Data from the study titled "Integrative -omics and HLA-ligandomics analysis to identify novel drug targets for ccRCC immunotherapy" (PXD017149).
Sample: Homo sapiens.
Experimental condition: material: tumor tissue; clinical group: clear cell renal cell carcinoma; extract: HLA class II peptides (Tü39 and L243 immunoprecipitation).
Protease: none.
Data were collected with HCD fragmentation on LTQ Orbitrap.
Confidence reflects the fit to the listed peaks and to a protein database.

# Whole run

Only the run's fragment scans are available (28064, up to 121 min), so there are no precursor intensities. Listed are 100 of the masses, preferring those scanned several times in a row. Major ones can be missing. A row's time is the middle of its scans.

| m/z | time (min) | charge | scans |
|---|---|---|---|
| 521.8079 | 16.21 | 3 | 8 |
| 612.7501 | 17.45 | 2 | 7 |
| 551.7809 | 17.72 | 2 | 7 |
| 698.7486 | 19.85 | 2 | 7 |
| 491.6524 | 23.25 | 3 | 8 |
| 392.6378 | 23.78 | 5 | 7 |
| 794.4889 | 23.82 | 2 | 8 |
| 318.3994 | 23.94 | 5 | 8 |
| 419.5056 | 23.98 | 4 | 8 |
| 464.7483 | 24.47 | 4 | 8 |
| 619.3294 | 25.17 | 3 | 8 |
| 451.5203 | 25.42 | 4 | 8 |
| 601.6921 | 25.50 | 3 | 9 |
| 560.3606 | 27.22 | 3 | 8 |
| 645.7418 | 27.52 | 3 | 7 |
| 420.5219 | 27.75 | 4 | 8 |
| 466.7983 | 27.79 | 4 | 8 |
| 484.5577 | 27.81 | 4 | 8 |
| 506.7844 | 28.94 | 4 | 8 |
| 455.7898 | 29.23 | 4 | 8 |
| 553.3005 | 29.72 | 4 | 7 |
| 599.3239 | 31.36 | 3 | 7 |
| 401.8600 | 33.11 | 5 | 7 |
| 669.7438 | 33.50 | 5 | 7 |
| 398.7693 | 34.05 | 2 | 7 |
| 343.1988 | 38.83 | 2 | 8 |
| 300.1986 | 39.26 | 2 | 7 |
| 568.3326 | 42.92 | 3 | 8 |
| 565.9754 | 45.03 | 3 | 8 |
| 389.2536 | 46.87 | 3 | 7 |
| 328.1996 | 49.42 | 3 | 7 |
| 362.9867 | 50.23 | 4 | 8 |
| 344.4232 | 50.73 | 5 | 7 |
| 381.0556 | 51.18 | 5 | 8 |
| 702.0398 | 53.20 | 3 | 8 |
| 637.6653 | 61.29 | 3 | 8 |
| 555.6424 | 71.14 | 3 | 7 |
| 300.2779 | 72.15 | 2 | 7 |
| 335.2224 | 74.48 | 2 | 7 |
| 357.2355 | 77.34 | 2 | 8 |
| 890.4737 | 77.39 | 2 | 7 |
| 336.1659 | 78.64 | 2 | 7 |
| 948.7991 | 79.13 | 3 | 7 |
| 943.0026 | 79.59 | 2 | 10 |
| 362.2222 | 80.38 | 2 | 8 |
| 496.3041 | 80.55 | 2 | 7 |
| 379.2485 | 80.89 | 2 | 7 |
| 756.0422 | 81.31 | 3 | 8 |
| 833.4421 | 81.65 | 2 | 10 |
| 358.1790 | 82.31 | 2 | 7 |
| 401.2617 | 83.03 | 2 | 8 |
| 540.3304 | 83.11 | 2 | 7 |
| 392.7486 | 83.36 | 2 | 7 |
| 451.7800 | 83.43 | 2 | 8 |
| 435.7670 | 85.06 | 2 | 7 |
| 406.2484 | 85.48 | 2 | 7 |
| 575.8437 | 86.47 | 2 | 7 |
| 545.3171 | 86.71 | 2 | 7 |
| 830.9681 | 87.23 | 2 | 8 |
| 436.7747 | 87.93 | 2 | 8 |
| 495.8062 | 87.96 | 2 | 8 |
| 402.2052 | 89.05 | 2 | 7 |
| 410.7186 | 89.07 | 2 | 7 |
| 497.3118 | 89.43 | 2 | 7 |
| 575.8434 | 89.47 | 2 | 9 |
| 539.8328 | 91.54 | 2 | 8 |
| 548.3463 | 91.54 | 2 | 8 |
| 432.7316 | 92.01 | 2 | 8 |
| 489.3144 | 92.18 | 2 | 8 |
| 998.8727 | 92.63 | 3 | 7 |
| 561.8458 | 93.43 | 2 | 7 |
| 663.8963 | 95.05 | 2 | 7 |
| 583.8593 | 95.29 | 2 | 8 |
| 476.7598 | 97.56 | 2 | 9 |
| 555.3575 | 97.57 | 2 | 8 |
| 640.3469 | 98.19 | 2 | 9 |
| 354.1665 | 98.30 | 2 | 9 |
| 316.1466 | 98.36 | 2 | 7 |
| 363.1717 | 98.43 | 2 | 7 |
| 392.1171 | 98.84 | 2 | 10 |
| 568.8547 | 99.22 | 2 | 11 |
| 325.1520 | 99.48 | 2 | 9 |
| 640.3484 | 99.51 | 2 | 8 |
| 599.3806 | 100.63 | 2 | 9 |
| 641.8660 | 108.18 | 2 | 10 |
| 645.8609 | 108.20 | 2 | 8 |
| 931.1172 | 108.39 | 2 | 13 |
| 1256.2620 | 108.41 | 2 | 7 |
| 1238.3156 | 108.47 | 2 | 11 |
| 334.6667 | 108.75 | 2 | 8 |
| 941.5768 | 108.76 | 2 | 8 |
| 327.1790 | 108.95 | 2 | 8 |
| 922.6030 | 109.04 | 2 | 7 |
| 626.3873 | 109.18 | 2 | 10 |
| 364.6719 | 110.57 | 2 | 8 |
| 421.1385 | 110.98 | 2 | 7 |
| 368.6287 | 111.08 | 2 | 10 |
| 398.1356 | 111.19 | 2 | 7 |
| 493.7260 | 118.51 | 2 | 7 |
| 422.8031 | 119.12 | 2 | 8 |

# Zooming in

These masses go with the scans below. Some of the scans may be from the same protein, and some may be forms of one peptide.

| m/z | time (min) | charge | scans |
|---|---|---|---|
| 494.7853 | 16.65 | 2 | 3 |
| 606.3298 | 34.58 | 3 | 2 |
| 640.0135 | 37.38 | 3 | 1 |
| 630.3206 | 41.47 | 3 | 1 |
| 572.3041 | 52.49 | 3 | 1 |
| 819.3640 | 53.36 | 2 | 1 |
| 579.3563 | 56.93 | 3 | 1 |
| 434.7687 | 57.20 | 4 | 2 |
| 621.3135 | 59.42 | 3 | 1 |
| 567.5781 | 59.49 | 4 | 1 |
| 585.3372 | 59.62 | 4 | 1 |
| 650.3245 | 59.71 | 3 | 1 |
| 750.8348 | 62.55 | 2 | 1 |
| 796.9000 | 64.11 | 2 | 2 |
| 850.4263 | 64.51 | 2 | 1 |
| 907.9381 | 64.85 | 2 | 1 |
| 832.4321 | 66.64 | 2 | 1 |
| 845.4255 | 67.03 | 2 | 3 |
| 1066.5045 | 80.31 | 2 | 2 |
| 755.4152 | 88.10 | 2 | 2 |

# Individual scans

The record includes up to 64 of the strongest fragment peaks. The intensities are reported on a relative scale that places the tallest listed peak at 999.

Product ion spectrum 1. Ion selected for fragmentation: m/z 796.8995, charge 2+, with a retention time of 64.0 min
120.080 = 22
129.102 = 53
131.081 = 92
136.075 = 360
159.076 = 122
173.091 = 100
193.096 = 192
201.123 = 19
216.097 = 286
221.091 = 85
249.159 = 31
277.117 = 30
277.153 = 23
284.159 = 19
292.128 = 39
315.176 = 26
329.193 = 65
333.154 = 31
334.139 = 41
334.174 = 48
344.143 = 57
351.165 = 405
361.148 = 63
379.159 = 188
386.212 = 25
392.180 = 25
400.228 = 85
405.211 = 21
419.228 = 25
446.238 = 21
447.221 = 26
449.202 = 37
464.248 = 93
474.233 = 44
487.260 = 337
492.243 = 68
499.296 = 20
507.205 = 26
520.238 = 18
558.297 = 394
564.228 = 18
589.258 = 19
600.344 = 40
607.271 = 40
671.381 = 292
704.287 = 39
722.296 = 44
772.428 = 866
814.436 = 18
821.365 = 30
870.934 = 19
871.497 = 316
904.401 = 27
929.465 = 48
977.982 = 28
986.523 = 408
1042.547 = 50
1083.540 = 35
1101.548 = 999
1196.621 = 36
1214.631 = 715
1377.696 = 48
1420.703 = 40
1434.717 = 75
Leading candidate: SAGYLDDVTLASARPG [99%]
Fragment assignments:
ion	m/z
a2	131.081
imm Y	136.075
b2	159.076
y2	173.091
int. GY-CO	193.096
int. VT	201.123
b3	216.097
int. GY	221.091
int. YL-CO	249.159
int. YL	277.153
int. AGY	292.128
int. SAR	315.176
y3	329.193
int. GYL	334.174
int. LDD	344.143
a4	351.165
b4-H2O	361.148
b4	379.159
int. ASAR	386.212
int. YLD	392.180
y4	400.228
int. AGYL	405.211
int. GYLD	449.202
a5	464.248
b5-H2O	474.233
y5	487.260
b5	492.243
int. YLDD	507.205
y6	558.297
b6-H2O	589.258
b6	607.271
y7	671.381
b7-H2O	704.287
b7	722.296
y8	772.428
b8	821.365
y9	871.497
b9-H2O	904.401
y10	986.523
y11-H2O	1083.540
y11	1101.548
y12-H2O	1196.621
y12	1214.631
y13	1377.696
b14	1420.703
y14	1434.717

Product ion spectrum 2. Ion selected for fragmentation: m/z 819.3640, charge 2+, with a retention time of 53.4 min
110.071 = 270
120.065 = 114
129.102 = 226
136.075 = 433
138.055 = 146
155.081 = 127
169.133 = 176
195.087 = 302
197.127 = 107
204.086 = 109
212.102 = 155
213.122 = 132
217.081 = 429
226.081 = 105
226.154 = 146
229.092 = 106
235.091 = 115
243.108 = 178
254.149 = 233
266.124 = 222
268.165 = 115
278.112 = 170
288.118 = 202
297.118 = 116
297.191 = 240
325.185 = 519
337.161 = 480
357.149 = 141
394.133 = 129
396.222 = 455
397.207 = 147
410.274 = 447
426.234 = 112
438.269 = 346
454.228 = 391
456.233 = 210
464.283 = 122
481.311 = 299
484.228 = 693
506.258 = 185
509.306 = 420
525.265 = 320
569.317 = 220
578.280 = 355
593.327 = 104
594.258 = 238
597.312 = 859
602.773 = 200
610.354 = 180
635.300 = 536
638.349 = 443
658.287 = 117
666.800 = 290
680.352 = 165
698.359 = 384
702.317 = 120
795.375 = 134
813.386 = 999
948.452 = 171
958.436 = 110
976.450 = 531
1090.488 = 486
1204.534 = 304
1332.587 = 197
Leading candidate: HGAAFLTDYNNQADT [99%]
Fragment assignments:
ion	m/z
imm H	110.071
y1	120.065
imm Y	136.075
b2	195.087
y2-H2O	217.081
int. NN	229.092
y2	235.091
int. NQ	243.108
b3	266.124
int. YN	278.112
y3-H2O	288.118
b4	337.161
int. NNQ	357.149
a5	456.233
b5	484.228
a6	569.317
b11-NH3++	594.258
b6	597.312
b11++	602.773
b12-NH3++	658.287
b12++	666.800
b7-H2O	680.352
b7	698.359
b13++	702.317
b8-H2O	795.375
b8	813.386
a9	948.452
b9-H2O	958.436
b9	976.450
b10	1090.488
b11	1204.534
b12	1332.587

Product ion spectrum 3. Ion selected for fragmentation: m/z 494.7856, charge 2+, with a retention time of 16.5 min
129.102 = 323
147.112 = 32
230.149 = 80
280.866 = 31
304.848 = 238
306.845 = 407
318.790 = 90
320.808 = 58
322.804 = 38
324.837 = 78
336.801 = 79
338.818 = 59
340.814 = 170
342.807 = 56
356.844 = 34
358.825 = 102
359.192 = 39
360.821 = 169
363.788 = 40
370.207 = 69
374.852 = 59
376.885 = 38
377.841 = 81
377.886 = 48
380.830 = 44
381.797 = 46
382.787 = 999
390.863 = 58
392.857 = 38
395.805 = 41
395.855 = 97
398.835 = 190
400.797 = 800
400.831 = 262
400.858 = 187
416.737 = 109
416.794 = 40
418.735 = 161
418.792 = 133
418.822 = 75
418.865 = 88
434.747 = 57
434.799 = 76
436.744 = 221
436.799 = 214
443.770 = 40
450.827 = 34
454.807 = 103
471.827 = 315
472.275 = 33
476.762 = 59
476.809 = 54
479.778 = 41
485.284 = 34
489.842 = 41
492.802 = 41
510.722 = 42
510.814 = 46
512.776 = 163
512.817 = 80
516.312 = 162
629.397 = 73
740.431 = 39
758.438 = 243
Leading candidate: not identified

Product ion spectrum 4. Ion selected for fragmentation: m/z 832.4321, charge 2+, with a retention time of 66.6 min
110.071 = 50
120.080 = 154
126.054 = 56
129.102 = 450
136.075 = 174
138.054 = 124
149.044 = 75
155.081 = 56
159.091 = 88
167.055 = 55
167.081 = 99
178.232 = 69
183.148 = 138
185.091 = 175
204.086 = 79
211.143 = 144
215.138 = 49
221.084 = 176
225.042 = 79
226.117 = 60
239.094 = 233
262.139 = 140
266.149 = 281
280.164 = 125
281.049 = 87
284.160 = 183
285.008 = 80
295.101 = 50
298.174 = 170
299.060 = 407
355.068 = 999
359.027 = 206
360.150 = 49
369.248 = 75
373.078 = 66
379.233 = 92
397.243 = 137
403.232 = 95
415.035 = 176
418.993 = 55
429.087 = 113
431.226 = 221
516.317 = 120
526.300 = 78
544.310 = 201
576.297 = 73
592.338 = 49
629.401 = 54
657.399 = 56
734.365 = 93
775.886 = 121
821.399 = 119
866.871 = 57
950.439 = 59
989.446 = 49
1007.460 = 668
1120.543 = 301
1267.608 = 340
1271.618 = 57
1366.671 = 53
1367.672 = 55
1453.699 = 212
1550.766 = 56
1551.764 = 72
Leading candidate: IPSVFIGESSANSLKD [99%]
Fragment assignments:
ion	m/z
imm F	120.080
a2	183.148
b2	211.143
y2	262.139
int. PSV-H2O	266.149
b3-H2O	280.164
int. PSV	284.160
b3	298.174
int. SSAN	360.150
a4	369.248
b4-H2O	379.233
b4	397.243
int. PSVF	431.226
a5	516.317
b5-H2O	526.300
b5	544.310
y5	576.297
a6	629.401
b6	657.399
y7	734.365
y15++	775.886
y8	821.399
y9	950.439
y10-H2O	989.446
y10	1007.460
y11	1120.543
y12	1267.608
b13-H2O	1271.618
y13	1366.671
y13 M+1	1367.672
y14	1453.699
y15	1550.766
y15 M+1	1551.764

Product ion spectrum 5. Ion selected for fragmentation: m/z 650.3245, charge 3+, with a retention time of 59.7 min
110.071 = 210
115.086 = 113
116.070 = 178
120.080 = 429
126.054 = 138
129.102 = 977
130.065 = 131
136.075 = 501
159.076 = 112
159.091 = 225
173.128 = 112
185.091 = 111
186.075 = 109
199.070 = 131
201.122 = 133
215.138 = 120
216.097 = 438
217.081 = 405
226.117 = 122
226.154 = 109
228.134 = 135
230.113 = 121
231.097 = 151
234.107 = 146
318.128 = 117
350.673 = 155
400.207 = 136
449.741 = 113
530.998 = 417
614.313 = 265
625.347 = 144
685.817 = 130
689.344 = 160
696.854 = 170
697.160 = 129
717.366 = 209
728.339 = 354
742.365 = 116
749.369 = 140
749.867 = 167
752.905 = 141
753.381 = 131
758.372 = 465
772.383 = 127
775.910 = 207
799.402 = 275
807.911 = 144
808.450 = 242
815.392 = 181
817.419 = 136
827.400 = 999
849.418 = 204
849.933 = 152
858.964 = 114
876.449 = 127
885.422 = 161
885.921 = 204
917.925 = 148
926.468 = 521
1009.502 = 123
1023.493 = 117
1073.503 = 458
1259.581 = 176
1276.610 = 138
Leading candidate: SSSRFYVVM[+15.9949]WKQVTQS [99%]
Fragment assignments:
ion	m/z
imm F	120.080
imm Y	136.075
imm W	159.091
int. VT-CO	173.128
int. VT	201.122
y2-H2O	216.097
y2-NH3	217.081
int. QV	228.134
int. TQ	230.113
y2	234.107
y3-NH3	318.128
b6	728.339
b12-H2O++	749.369
b12-H2O++ M+1	749.867
b12++	758.372
a7	799.402
b13++	807.911
b7	827.400
b14-H2O++	849.418
y7	876.449
b8	926.468
b9-CH4SO	1009.502
y8	1023.493
b9	1073.503
b10	1259.581

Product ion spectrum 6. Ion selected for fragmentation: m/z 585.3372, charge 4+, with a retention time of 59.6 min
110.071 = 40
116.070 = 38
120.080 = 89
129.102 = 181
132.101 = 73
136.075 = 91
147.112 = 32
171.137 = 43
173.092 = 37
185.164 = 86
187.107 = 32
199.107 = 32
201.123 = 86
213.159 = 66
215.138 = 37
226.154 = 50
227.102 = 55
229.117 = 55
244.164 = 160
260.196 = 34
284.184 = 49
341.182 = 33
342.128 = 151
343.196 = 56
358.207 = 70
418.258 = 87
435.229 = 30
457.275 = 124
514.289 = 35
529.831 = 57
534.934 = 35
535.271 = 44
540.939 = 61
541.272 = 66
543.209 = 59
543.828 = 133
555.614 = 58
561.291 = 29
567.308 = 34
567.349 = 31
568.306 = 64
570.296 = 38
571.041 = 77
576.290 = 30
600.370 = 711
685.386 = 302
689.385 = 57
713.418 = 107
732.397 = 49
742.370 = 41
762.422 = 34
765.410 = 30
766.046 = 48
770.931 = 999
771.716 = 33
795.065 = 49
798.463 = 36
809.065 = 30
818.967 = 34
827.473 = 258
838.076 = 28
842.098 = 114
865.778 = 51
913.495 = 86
Leading candidate: ARKIGARVYALPEDLVEVNPK [90%]
Fragment assignments:
ion	m/z
y1-H2O	129.102
imm Y	136.075
y1	147.112
int. LV-CO	185.164
int. PE-CO	199.107
int. DL-CO	201.123
int. LV	213.159
y2-H2O	226.154
int. PE	227.102
int. DL	229.117
y2	244.164
y3-NH3	341.182
int. PED	342.128
y6++	343.196
y3	358.207
y4	457.275
b14+++	514.289
b10++	543.828
y10-H2O++	561.291
y5-H2O	568.306
y10++	570.296
b11++	600.370
y6	685.386
b13++	713.418
b14-NH3++	762.422
b14++	770.931
y7	798.463
b15++	827.473
y8	913.495

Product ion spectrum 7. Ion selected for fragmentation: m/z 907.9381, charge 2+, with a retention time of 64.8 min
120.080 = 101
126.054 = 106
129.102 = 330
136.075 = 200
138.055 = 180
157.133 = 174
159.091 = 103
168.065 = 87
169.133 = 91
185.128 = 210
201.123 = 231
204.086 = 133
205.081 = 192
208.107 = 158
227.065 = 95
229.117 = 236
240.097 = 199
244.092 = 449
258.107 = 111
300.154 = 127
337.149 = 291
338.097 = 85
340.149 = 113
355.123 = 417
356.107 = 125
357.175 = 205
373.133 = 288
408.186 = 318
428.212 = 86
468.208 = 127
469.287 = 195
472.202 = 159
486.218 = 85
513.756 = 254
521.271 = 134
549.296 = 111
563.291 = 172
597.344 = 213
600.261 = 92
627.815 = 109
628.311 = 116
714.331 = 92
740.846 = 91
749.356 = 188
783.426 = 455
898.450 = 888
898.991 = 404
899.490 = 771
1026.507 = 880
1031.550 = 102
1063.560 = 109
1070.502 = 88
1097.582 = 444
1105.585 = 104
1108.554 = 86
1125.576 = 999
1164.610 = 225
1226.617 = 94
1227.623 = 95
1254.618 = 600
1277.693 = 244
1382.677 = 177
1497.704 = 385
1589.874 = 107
Leading candidate: ALQRQWDQVEQDLAD [99%]
Fragment assignments:
ion	m/z
a2	157.133
imm W	159.091
b2	185.128
int. VE-CO	201.123
y2	205.081
int. VE	229.117
int. EQ-H2O	240.097
int. DQ	244.092
int. EQ	258.107
y3-H2O	300.154
int. EQD-H2O	355.123
int. QVE	357.175
int. EQD	373.133
int. QDLA	428.212
b4	469.287
int. DQVE	472.202
int. EQDL	486.218
b8++	513.756
b9++	563.291
b5	597.344
b10++	627.815
b10++ M+1	628.311
b12-NH3++	740.846
b12++	749.356
b6	783.426
b7	898.450
b8	1026.507
a9	1097.582
b9-NH3	1108.554
b9	1125.576
a10	1226.617
a10 M+1	1227.623
b10	1254.618
b11	1382.677
b12	1497.704
Looks chimeric with: QPQAIITWYKRGGSLP (2+), giving y9 1063.560, y10 1164.610, y11 1277.693, y14 1589.874

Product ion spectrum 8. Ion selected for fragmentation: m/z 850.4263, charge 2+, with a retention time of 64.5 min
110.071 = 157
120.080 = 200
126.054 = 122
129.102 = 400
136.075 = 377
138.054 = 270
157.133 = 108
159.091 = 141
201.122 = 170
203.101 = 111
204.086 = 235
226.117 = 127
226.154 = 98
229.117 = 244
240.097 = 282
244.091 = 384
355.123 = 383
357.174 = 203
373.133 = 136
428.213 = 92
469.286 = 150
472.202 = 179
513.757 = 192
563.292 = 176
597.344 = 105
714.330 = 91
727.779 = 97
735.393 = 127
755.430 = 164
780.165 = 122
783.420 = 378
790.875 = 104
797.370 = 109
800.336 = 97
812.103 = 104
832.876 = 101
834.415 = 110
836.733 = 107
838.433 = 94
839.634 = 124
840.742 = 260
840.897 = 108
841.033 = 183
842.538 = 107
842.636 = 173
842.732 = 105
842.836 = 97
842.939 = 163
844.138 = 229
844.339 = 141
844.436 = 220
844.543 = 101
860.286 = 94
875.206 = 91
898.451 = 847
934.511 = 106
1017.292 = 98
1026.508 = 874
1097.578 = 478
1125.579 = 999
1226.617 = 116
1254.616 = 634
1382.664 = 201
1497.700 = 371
Relative to scan 7, this peptide measures about 115.02 Da lighter. Shared peaks include that scan's b7, b8, b8++, b9, b9++, b10, b11 and b12.
Leading candidate: ALQRQWDQVEQDLA [99%]
Fragment assignments:
ion	m/z
a2	157.133
imm W	159.091
int. EQD-H2O	355.123
int. QVE	357.174
int. EQD	373.133
y4-H2O	428.213
b4	469.286
int. DQVE	472.202
b8++	513.757
b9++	563.292
b5	597.344
a6	755.430
b6	783.420
b7	898.451
b8	1026.508
a9	1097.578
b9	1125.579
a10	1226.617
b10	1254.616
b11	1382.664
b12	1497.700

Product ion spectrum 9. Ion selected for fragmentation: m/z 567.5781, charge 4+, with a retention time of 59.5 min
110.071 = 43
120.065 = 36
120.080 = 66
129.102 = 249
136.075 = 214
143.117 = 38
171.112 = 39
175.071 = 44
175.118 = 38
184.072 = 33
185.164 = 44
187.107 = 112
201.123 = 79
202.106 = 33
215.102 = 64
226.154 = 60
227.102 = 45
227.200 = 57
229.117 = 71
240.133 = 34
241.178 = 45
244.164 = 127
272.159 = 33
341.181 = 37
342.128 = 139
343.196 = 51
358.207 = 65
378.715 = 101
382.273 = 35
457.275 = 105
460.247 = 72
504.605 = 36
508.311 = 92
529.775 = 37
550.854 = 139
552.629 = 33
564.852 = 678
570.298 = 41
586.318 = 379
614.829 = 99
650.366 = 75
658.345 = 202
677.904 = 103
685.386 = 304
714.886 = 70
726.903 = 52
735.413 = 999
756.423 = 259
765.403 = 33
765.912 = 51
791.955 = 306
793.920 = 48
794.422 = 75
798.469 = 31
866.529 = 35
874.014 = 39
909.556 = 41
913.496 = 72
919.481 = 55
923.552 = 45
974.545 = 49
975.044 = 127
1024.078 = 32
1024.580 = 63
Compared with scan 6, the neutral mass is about 71.04 Da lighter. The peaks in common include scan 6's y2, y3, y4, y6, y6++, y7, y8 and y10++. Moved by the same mass, divided by the ion's charge: scan 6's b10++ to 508.311 (b9++ here), b11++ to 564.852 (b10++ here), b13++ to 677.904 (b12++ here), b14++ to 735.413 (b13++ here), b15++ to 791.955 (b14++ here).
Leading candidate: RKIGARVYALPEDLVEVNPK [90%]
Fragment assignments:
ion	m/z
y1-H2O	129.102
imm Y	136.075
int. IG-CO	143.117
int. IG	171.112
int. DL-CO	201.123
y2-H2O	226.154
int. PE	227.102
int. DL	229.117
y2	244.164
y3-NH3	341.181
int. PED	342.128
y6++	343.196
y3	358.207
y4	457.275
b9++	508.311
b10++	564.852
y10++	570.298
y5	586.318
b12++	677.904
y6	685.386
b13-NH3++	726.903
b13++	735.413
b14++	791.955
y7	798.469
y8	913.496

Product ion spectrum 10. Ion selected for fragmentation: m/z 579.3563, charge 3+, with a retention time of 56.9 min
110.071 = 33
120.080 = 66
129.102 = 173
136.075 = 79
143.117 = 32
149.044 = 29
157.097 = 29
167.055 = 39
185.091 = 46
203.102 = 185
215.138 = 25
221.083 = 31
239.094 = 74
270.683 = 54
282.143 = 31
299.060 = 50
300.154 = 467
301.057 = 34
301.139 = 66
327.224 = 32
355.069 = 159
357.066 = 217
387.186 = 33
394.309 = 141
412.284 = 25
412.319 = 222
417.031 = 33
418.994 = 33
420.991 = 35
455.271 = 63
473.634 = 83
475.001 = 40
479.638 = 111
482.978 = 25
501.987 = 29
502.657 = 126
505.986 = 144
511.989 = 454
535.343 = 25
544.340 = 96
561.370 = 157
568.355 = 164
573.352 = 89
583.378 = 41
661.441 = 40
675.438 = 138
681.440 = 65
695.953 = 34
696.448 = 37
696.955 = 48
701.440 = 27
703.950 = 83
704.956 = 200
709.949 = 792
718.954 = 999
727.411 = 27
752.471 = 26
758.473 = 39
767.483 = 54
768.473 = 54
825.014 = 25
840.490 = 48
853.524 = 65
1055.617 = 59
Leading candidate: IRGQILSKLRLASPPS [99%]
Fragment assignments:
ion	m/z
y2-H2O	185.091
y2	203.102
y3-H2O	282.143
y3	300.154
y4	387.186
b4	455.271
b5	568.355
prec-H2O+++	573.352
b10++	583.378
b12++	675.438
b6	681.440
b13-H2O++	709.949
b13++	718.954
y7	727.411
b14-H2O++	758.473
b14++	767.483
b7	768.473
y8	840.490
y10	1055.617

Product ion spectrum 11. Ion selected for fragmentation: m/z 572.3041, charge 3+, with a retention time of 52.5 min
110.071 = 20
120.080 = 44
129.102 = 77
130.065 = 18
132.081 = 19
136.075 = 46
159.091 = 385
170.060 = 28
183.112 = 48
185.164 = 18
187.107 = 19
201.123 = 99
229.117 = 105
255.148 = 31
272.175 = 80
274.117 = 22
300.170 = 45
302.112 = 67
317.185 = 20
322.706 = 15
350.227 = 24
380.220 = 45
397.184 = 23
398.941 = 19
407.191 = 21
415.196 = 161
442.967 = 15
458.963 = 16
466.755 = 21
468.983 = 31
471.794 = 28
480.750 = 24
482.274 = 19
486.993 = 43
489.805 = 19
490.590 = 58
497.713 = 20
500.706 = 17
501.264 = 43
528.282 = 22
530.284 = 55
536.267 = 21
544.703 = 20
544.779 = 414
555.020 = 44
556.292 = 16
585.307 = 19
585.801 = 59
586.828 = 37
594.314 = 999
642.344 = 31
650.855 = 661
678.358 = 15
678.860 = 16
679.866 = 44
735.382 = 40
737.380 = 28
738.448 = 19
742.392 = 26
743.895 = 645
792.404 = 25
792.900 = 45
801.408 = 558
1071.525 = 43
Leading candidate: IDWLVSNQSVRNRQ [99%]
Fragment assignments:
ion	m/z
imm W	159.091
int. VS	187.107
a2	201.123
b2	229.117
int. WL-CO	272.175
int. DW-CO	274.117
int. WL	300.170
int. DW	302.112
b3-H2O	397.184
b3	415.196
y8++	501.264
b4	528.282
y9-NH3++	536.267
y9++	544.779
y4-NH3	556.292
y10-H2O++	585.307
y10-NH3++	585.801
y10++	594.314
y11-NH3++	642.344
y11++	650.855
y12-NH3++	735.382
y6-NH3	742.392
y12++	743.895
y13-H2O++	792.404
y13-NH3++	792.900
y13++	801.408
y9-NH3	1071.525

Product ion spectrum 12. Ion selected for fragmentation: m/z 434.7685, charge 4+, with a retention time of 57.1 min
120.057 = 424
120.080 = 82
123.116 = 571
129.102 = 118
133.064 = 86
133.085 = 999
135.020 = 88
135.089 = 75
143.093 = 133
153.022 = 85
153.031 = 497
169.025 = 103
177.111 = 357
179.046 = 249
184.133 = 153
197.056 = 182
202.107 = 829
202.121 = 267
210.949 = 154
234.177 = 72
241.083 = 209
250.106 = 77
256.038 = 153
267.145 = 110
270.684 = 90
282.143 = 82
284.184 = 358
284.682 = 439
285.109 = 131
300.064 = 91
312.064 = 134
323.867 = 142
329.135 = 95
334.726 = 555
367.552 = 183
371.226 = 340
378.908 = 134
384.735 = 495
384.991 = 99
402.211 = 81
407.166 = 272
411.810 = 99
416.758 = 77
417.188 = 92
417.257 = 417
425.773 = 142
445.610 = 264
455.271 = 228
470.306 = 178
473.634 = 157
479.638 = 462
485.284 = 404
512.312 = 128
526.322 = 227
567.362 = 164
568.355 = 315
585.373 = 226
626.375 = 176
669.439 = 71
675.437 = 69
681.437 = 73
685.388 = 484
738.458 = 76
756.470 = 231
The same neutral mass as scan 10, at another charge and at about the same time. Recurring here: scan 10's b4, b5, b6 and b12++.
Leading candidate: IRGQILSKLRLASPPS [90%]
Fragment assignments:
ion	m/z
y3-H2O	282.143
b5++	284.682
b7++	384.735
b4	455.271
b13+++	479.638
b5	568.355
b12++	675.437
b6	681.437

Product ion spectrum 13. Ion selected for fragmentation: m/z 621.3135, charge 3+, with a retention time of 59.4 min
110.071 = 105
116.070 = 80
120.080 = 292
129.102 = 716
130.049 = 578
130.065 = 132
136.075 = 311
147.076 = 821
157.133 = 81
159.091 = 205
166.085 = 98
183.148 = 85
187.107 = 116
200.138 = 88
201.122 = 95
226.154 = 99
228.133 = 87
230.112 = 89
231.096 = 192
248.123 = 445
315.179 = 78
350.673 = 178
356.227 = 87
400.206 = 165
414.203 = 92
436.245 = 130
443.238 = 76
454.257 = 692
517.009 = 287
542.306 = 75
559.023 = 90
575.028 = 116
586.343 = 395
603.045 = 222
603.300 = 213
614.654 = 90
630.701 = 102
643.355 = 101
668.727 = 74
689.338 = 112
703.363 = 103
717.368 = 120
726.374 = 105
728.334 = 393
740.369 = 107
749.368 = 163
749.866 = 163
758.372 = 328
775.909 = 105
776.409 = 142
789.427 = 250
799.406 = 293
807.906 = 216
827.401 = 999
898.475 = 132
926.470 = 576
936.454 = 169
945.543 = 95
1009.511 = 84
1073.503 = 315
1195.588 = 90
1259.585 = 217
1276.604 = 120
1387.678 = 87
Relative to scan 5, the neutral mass is about 87.03 Da lighter. Recurring here: scan 5's b6, b7, b8, b9, b10, b12++ and b13++. Moved by the same mass: scan 5's y2 to 147.076 (y1 here), y7 to 789.427 (y6 here), y8 to 936.454 (y7 here).
Leading candidate: SSSRFYVVM[+15.9949]WKQVTQ [99%]
Fragment assignments:
ion	m/z
imm F	120.080
y1-NH3	130.049
imm Y	136.075
y1	147.076
imm W	159.091
int. QV-CO	200.138
int. VT	201.122
int. QV	228.133
y2-H2O	230.112
y2-NH3	231.096
y2	248.123
int. WK	315.179
int. KQV	356.227
b7++	414.203
int. WKQ	443.238
int. WKQV	542.306
b6	728.334
b12-H2O++	749.368
b12-NH3++	749.866
b12++	758.372
y6	789.427
a7	799.406
b13++	807.906
b7	827.401
a8	898.475
b8	926.470
y7	936.454
b9-CH4SO	1009.511
b9	1073.503
b10-CH4SO	1195.588
b10	1259.585
b11	1387.678

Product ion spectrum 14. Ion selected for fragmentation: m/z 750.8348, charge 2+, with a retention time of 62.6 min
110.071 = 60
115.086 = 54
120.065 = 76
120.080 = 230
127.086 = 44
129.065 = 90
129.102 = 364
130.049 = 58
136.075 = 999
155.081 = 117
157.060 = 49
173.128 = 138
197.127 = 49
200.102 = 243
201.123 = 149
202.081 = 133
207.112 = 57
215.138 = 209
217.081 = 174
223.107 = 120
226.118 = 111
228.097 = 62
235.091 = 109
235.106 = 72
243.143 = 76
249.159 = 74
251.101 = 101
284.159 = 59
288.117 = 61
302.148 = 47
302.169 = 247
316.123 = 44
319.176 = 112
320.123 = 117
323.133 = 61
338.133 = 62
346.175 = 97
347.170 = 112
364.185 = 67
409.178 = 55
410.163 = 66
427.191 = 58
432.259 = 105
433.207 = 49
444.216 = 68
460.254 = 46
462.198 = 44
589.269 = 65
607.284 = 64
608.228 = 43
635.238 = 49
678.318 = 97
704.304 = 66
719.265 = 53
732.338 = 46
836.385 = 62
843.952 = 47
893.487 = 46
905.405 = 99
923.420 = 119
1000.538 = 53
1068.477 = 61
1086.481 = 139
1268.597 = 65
Relative to scan 2, the neutral mass is about 137.06 Da lighter. Shared peaks include scan 2's y1 and y2. Moved by the same mass: that scan's b3 to 129.065 (b2 here), b4 to 200.102 (b3 here), b5 to 347.170 (b4 here), b6 to 460.254 (b5 here).
Leading candidate: GAAFLTDYNNQADT [90%]
Fragment assignments:
ion	m/z
y1	120.065
imm F	120.080
b2	129.065
imm Y	136.075
b3	200.102
y2-H2O	217.081
y2	235.091
y3-H2O	288.117
a4	319.176
b4	347.170
a5	432.259
b5	460.254

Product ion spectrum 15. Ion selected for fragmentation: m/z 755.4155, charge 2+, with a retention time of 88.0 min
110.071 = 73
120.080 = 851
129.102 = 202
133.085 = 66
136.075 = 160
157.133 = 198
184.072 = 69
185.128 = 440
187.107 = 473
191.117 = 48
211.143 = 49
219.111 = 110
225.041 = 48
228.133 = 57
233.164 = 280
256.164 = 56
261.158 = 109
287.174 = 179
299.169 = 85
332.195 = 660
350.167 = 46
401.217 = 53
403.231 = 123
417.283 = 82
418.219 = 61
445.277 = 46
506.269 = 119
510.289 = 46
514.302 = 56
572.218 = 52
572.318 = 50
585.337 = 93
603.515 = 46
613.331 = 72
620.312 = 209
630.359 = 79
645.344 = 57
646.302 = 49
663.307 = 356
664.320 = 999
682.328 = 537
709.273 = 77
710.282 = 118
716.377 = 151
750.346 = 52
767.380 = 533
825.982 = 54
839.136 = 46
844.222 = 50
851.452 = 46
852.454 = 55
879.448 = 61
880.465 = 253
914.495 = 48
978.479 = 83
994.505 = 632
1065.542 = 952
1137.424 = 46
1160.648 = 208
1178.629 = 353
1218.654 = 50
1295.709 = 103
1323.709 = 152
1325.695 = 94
Leading candidate: LAFIANLFNRYPA [99%]
Fragment assignments:
ion	m/z
imm F	120.080
imm Y	136.075
a2	157.133
b2	185.128
y2	187.107
int. AF-CO	191.117
int. AF	219.111
int. NL	228.133
int. FI-CO	233.164
int. FI	261.158
int. IAN	299.169
b3	332.195
y3	350.167
int. AFIA	403.231
a4	417.283
int. FNR	418.219
b4	445.277
y4	506.269
b10-NH3++	572.318
b6-NH3	613.331
y5	620.312
b6	630.359
y6-NH3	750.346
y6	767.380
y7	880.465
y8	994.505
y9	1065.542
b10	1160.648
y10	1178.629
b11	1323.709
y11	1325.695

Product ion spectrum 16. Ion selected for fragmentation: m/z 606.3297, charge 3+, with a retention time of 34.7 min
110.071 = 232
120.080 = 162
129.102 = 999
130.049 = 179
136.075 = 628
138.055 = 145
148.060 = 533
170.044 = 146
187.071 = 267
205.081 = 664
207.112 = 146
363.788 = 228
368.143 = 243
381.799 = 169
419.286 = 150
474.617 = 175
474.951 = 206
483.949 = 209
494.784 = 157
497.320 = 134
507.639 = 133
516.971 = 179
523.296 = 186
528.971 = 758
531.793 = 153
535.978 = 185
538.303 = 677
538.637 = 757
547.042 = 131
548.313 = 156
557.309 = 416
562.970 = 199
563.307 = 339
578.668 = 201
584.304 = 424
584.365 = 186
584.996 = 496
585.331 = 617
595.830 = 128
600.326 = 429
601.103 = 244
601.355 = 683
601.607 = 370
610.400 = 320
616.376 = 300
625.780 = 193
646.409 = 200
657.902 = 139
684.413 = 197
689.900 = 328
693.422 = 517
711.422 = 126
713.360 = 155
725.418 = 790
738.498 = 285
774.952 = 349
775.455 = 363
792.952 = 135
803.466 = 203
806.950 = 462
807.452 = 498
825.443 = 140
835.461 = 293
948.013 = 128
Leading candidate: INRIIKVM[+15.9949]KHEAYGE [99%]
Fragment assignments:
ion	m/z
imm H	110.071
y1-H2O	130.049
imm Y	136.075
y1	148.060
y2-H2O	187.071
y2	205.081
y3	368.143
b7++	419.286
b4	497.320
prec-CH4SO+++	584.996
prec-CH4SO+++ M+1	585.331
prec-H2O+++	600.326
b5	610.400
b10-H2O++	616.376
b11++	689.900
b12++	725.418
b6	738.498
b13++	806.950
b13++ M+1	807.452
b14++	835.461

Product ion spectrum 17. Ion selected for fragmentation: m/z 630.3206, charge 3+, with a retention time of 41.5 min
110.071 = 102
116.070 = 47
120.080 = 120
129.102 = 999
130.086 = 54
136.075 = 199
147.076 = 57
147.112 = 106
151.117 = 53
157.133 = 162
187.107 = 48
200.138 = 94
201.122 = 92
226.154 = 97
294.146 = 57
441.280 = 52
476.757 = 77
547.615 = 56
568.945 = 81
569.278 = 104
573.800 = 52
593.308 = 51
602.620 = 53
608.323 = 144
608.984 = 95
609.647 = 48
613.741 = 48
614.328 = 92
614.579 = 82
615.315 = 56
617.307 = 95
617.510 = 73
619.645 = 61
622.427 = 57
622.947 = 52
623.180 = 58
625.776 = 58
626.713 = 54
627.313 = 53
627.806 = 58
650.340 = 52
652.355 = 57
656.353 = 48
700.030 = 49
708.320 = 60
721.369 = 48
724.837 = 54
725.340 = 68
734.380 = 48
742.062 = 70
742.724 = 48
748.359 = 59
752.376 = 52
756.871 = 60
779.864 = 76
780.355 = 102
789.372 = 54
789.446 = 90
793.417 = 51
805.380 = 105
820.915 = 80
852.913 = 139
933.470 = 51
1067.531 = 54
Leading candidate: ALKQYAM[+15.9949]DYSNKALEK [90%]
Fragment assignments:
ion	m/z
y1-H2O	129.102
y1-NH3	130.086
imm Y	136.075
y1	147.112
a2	157.133
b4	441.280
y8++	476.757
y14+++	568.945
y14+++ M+1	569.278
prec-CH4SO+++	608.984
y12++	724.837
y12++ M+1	725.340
y13-H2O++	779.864
y13-NH3++	780.355
y7	789.446
y14-CH4SO++	820.915
y14++	852.913
y9	1067.531

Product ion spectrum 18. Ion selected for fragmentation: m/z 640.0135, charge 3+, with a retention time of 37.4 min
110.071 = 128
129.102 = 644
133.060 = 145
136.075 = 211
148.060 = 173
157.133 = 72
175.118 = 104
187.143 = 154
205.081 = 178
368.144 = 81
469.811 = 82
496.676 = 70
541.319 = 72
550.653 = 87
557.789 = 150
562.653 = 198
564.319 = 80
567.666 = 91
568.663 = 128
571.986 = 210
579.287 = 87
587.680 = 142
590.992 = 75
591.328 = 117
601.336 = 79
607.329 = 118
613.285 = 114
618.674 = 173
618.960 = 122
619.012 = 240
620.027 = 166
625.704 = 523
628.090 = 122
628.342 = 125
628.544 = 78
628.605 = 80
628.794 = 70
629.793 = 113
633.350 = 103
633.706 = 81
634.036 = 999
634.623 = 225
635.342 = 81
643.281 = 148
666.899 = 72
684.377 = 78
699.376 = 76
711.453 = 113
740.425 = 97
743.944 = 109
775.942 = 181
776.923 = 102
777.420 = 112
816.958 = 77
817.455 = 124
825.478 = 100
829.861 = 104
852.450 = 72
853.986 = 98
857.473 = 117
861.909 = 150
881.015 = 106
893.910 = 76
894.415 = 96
Compared with scan 16, the neutral mass is about 101.05 Da heavier. Shared peaks include that scan's y1, y2 and y3. Moved by the same mass, divided by the ion's charge: scan 16's b5 to 711.453 (b6 here), b7++ to 469.811 (b8++ here), b11++ to 740.425 (b12++ here), b12++ to 775.942 (b13++ here), b13++ to 857.473 (b14++ here).
Leading candidate: TINRIIKVM[+15.9949]KHEAYGE [90%]
Fragment assignments:
ion	m/z
imm H	110.071
imm Y	136.075
y1	148.060
a2	187.143
y2	205.081
y3	368.144
b8++	469.811
prec-CH4SO+++	618.674
prec-CH4SO+++ M+1	619.012
b11-H2O++	666.899
b6	711.453
b12++	740.425
b13++	775.942
y14++	852.450
b14++	857.473

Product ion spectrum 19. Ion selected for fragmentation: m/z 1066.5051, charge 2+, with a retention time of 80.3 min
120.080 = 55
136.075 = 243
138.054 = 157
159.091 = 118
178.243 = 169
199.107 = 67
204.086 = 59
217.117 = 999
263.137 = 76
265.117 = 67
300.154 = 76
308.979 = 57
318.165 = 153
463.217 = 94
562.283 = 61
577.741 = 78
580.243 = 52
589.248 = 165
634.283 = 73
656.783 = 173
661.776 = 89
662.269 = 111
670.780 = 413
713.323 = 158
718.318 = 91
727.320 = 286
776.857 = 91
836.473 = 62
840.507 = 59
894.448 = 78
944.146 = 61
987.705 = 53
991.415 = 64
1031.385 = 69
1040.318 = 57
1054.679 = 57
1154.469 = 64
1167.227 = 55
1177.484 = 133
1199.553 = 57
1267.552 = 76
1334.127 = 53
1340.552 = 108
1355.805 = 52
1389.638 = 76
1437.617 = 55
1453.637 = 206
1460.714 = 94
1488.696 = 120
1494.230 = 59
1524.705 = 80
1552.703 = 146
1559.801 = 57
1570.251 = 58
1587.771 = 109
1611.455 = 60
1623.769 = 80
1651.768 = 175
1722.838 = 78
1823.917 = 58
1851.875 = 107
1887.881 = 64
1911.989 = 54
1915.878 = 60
Leading candidate: WDNEM[+15.9949]RVTEYLVVYTPT [90%]
Fragment assignments:
ion	m/z
imm Y	136.075
imm W	159.091
y2-H2O	199.107
y2	217.117
int. VY	263.137
int. YT	265.117
y3-H2O	300.154
y3	318.165
y4-H2O	463.217
y5-H2O	562.283
b9-H2O++	580.243
b9++	589.248
b10-H2O++	661.776
b10-NH3++	662.269
b10++	670.780
b11-H2O++	718.318
b11++	727.320
b12++	776.857
b9	1177.484
b10	1340.552
b11-CH4SO	1389.638
b11	1453.637
b12-CH4SO	1488.696
a12	1524.705
b12	1552.703
b13-CH4SO	1587.771
a13	1623.769
b13	1651.768
b15-CH4SO	1851.875
a15	1887.881
b15	1915.878

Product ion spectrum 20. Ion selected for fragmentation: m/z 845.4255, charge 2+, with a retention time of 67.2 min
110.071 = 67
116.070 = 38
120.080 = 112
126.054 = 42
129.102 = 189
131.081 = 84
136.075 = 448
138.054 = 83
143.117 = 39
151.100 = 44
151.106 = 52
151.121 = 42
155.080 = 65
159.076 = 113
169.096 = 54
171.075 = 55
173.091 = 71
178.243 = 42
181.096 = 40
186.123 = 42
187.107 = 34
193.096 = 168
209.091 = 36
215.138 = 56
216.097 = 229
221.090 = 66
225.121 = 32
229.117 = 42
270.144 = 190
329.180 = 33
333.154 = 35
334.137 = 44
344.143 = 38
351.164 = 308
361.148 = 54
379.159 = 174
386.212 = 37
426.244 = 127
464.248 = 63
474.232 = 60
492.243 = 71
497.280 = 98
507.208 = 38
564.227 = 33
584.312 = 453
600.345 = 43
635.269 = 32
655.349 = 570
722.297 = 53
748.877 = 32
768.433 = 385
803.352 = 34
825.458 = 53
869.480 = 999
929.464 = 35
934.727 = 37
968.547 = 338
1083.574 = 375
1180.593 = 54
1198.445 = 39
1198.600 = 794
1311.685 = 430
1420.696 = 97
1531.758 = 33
Relative to scan 1, the neutral mass is about 97.05 Da heavier. Recurring here: scan 1's b2, b3, b4, b5, b7 and b14. Moved by the same mass: scan 1's y2 to 270.144 (y3 here), y3 to 426.244 (y4 here), y4 to 497.280 (y5 here), y5 to 584.312 (y6 here), y6 to 655.349 (y7 here).
Leading candidate: SAGYLDDVTLASARPGP [99%]
Fragment assignments:
ion	m/z
y1	116.070
a2	131.081
imm Y	136.075
y2-H2O	155.080
b2	159.076
y2	173.091
int. GY-CO	193.096
int. TL	215.138
b3	216.097
int. GY	221.090
int. LD	229.117
y3	270.144
int. LDD	344.143
a4	351.164
b4-H2O	361.148
b4	379.159
int. ASAR	386.212
y4	426.244
a5	464.248
b5-H2O	474.232
b5	492.243
y5	497.280
int. YLDD	507.208
y6	584.312
y7	655.349
b7	722.297
y8	768.433
b8-H2O	803.352
y9	869.480
y10	968.547
y11	1083.574
y12-H2O	1180.593
y12	1198.600
y13	1311.685
b14	1420.696
y15	1531.758

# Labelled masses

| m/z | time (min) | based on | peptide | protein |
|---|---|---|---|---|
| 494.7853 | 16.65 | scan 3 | not assigned | - |
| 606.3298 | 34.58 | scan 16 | INRIIKVM[+15.9949]KHEAYGE | COL6A2 |
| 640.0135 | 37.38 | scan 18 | TINRIIKVM[+15.9949]KHEAYGE | COL6A2 |
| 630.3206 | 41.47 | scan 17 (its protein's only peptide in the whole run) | ALKQYAM[+15.9949]DYSNKALEK | IFIT3 (rests on one peptide) |
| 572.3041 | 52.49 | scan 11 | IDWLVSNQSVRNRQ | PLEK |
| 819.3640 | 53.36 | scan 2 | HGAAFLTDYNNQADT | LAMC1 |
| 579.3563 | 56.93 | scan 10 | IRGQILSKLRLASPPS | TGFB1 |
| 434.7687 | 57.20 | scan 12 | IRGQILSKLRLASPPS | TGFB1 |
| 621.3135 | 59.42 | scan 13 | SSSRFYVVM[+15.9949]WKQVTQ | THBS1 (or a close relative) |
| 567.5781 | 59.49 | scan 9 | RKIGARVYALPEDLVEVNPK | LCP1 |
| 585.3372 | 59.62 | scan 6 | ARKIGARVYALPEDLVEVNPK | LCP1 |
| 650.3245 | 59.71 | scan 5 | SSSRFYVVM[+15.9949]WKQVTQS | THBS1 |
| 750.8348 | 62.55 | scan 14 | GAAFLTDYNNQADT | LAMC1 |
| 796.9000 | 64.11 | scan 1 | SAGYLDDVTLASARPG | LAMC1 |
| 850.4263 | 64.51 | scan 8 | ALQRQWDQVEQDLA | GNPTG |
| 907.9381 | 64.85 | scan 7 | ALQRQWDQVEQDLAD | GNPTG |
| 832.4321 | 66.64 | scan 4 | IPSVFIGESSANSLKD | RNF13 |
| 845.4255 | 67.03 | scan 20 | SAGYLDDVTLASARPGP | LAMC1 |
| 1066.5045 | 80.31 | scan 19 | WDNEM[+15.9949]RVTEYLVVYTPT | TNC |
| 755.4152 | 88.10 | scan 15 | LAFIANLFNRYPA | LCP1 |

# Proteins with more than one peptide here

- Scans 1, 2, 14 and 20: 4 peptides of Laminin subunit gamma-1 (LAMC1, P11047). These scans cover residues 101-115 and 664-680 of its 1609 residues.
- Scans 5 and 13: 2 peptides of Thrombospondin-1 (THBS1, P07996). These scans cover residues 1031-1046 of its 1170 residues. 1 of the peptides could also come from a close relative.
- Scans 6, 9 and 15: 3 peptides of Plastin-2 (LCP1, P13796). These scans cover residues 364-376 and 590-610 of its 627 residues.
- Scans 7 and 8: 2 peptides of N-acetylglucosamine-1-phosphotransferase subunit gamma (GNPTG, Q9UJJ9). These scans cover residues 183-197 of its 305 residues.
- Scans 16 and 18: 2 peptides of Collagen alpha-2(VI) chain (COL6A2, P12110). These scans cover residues 230-245 of its 1019 residues.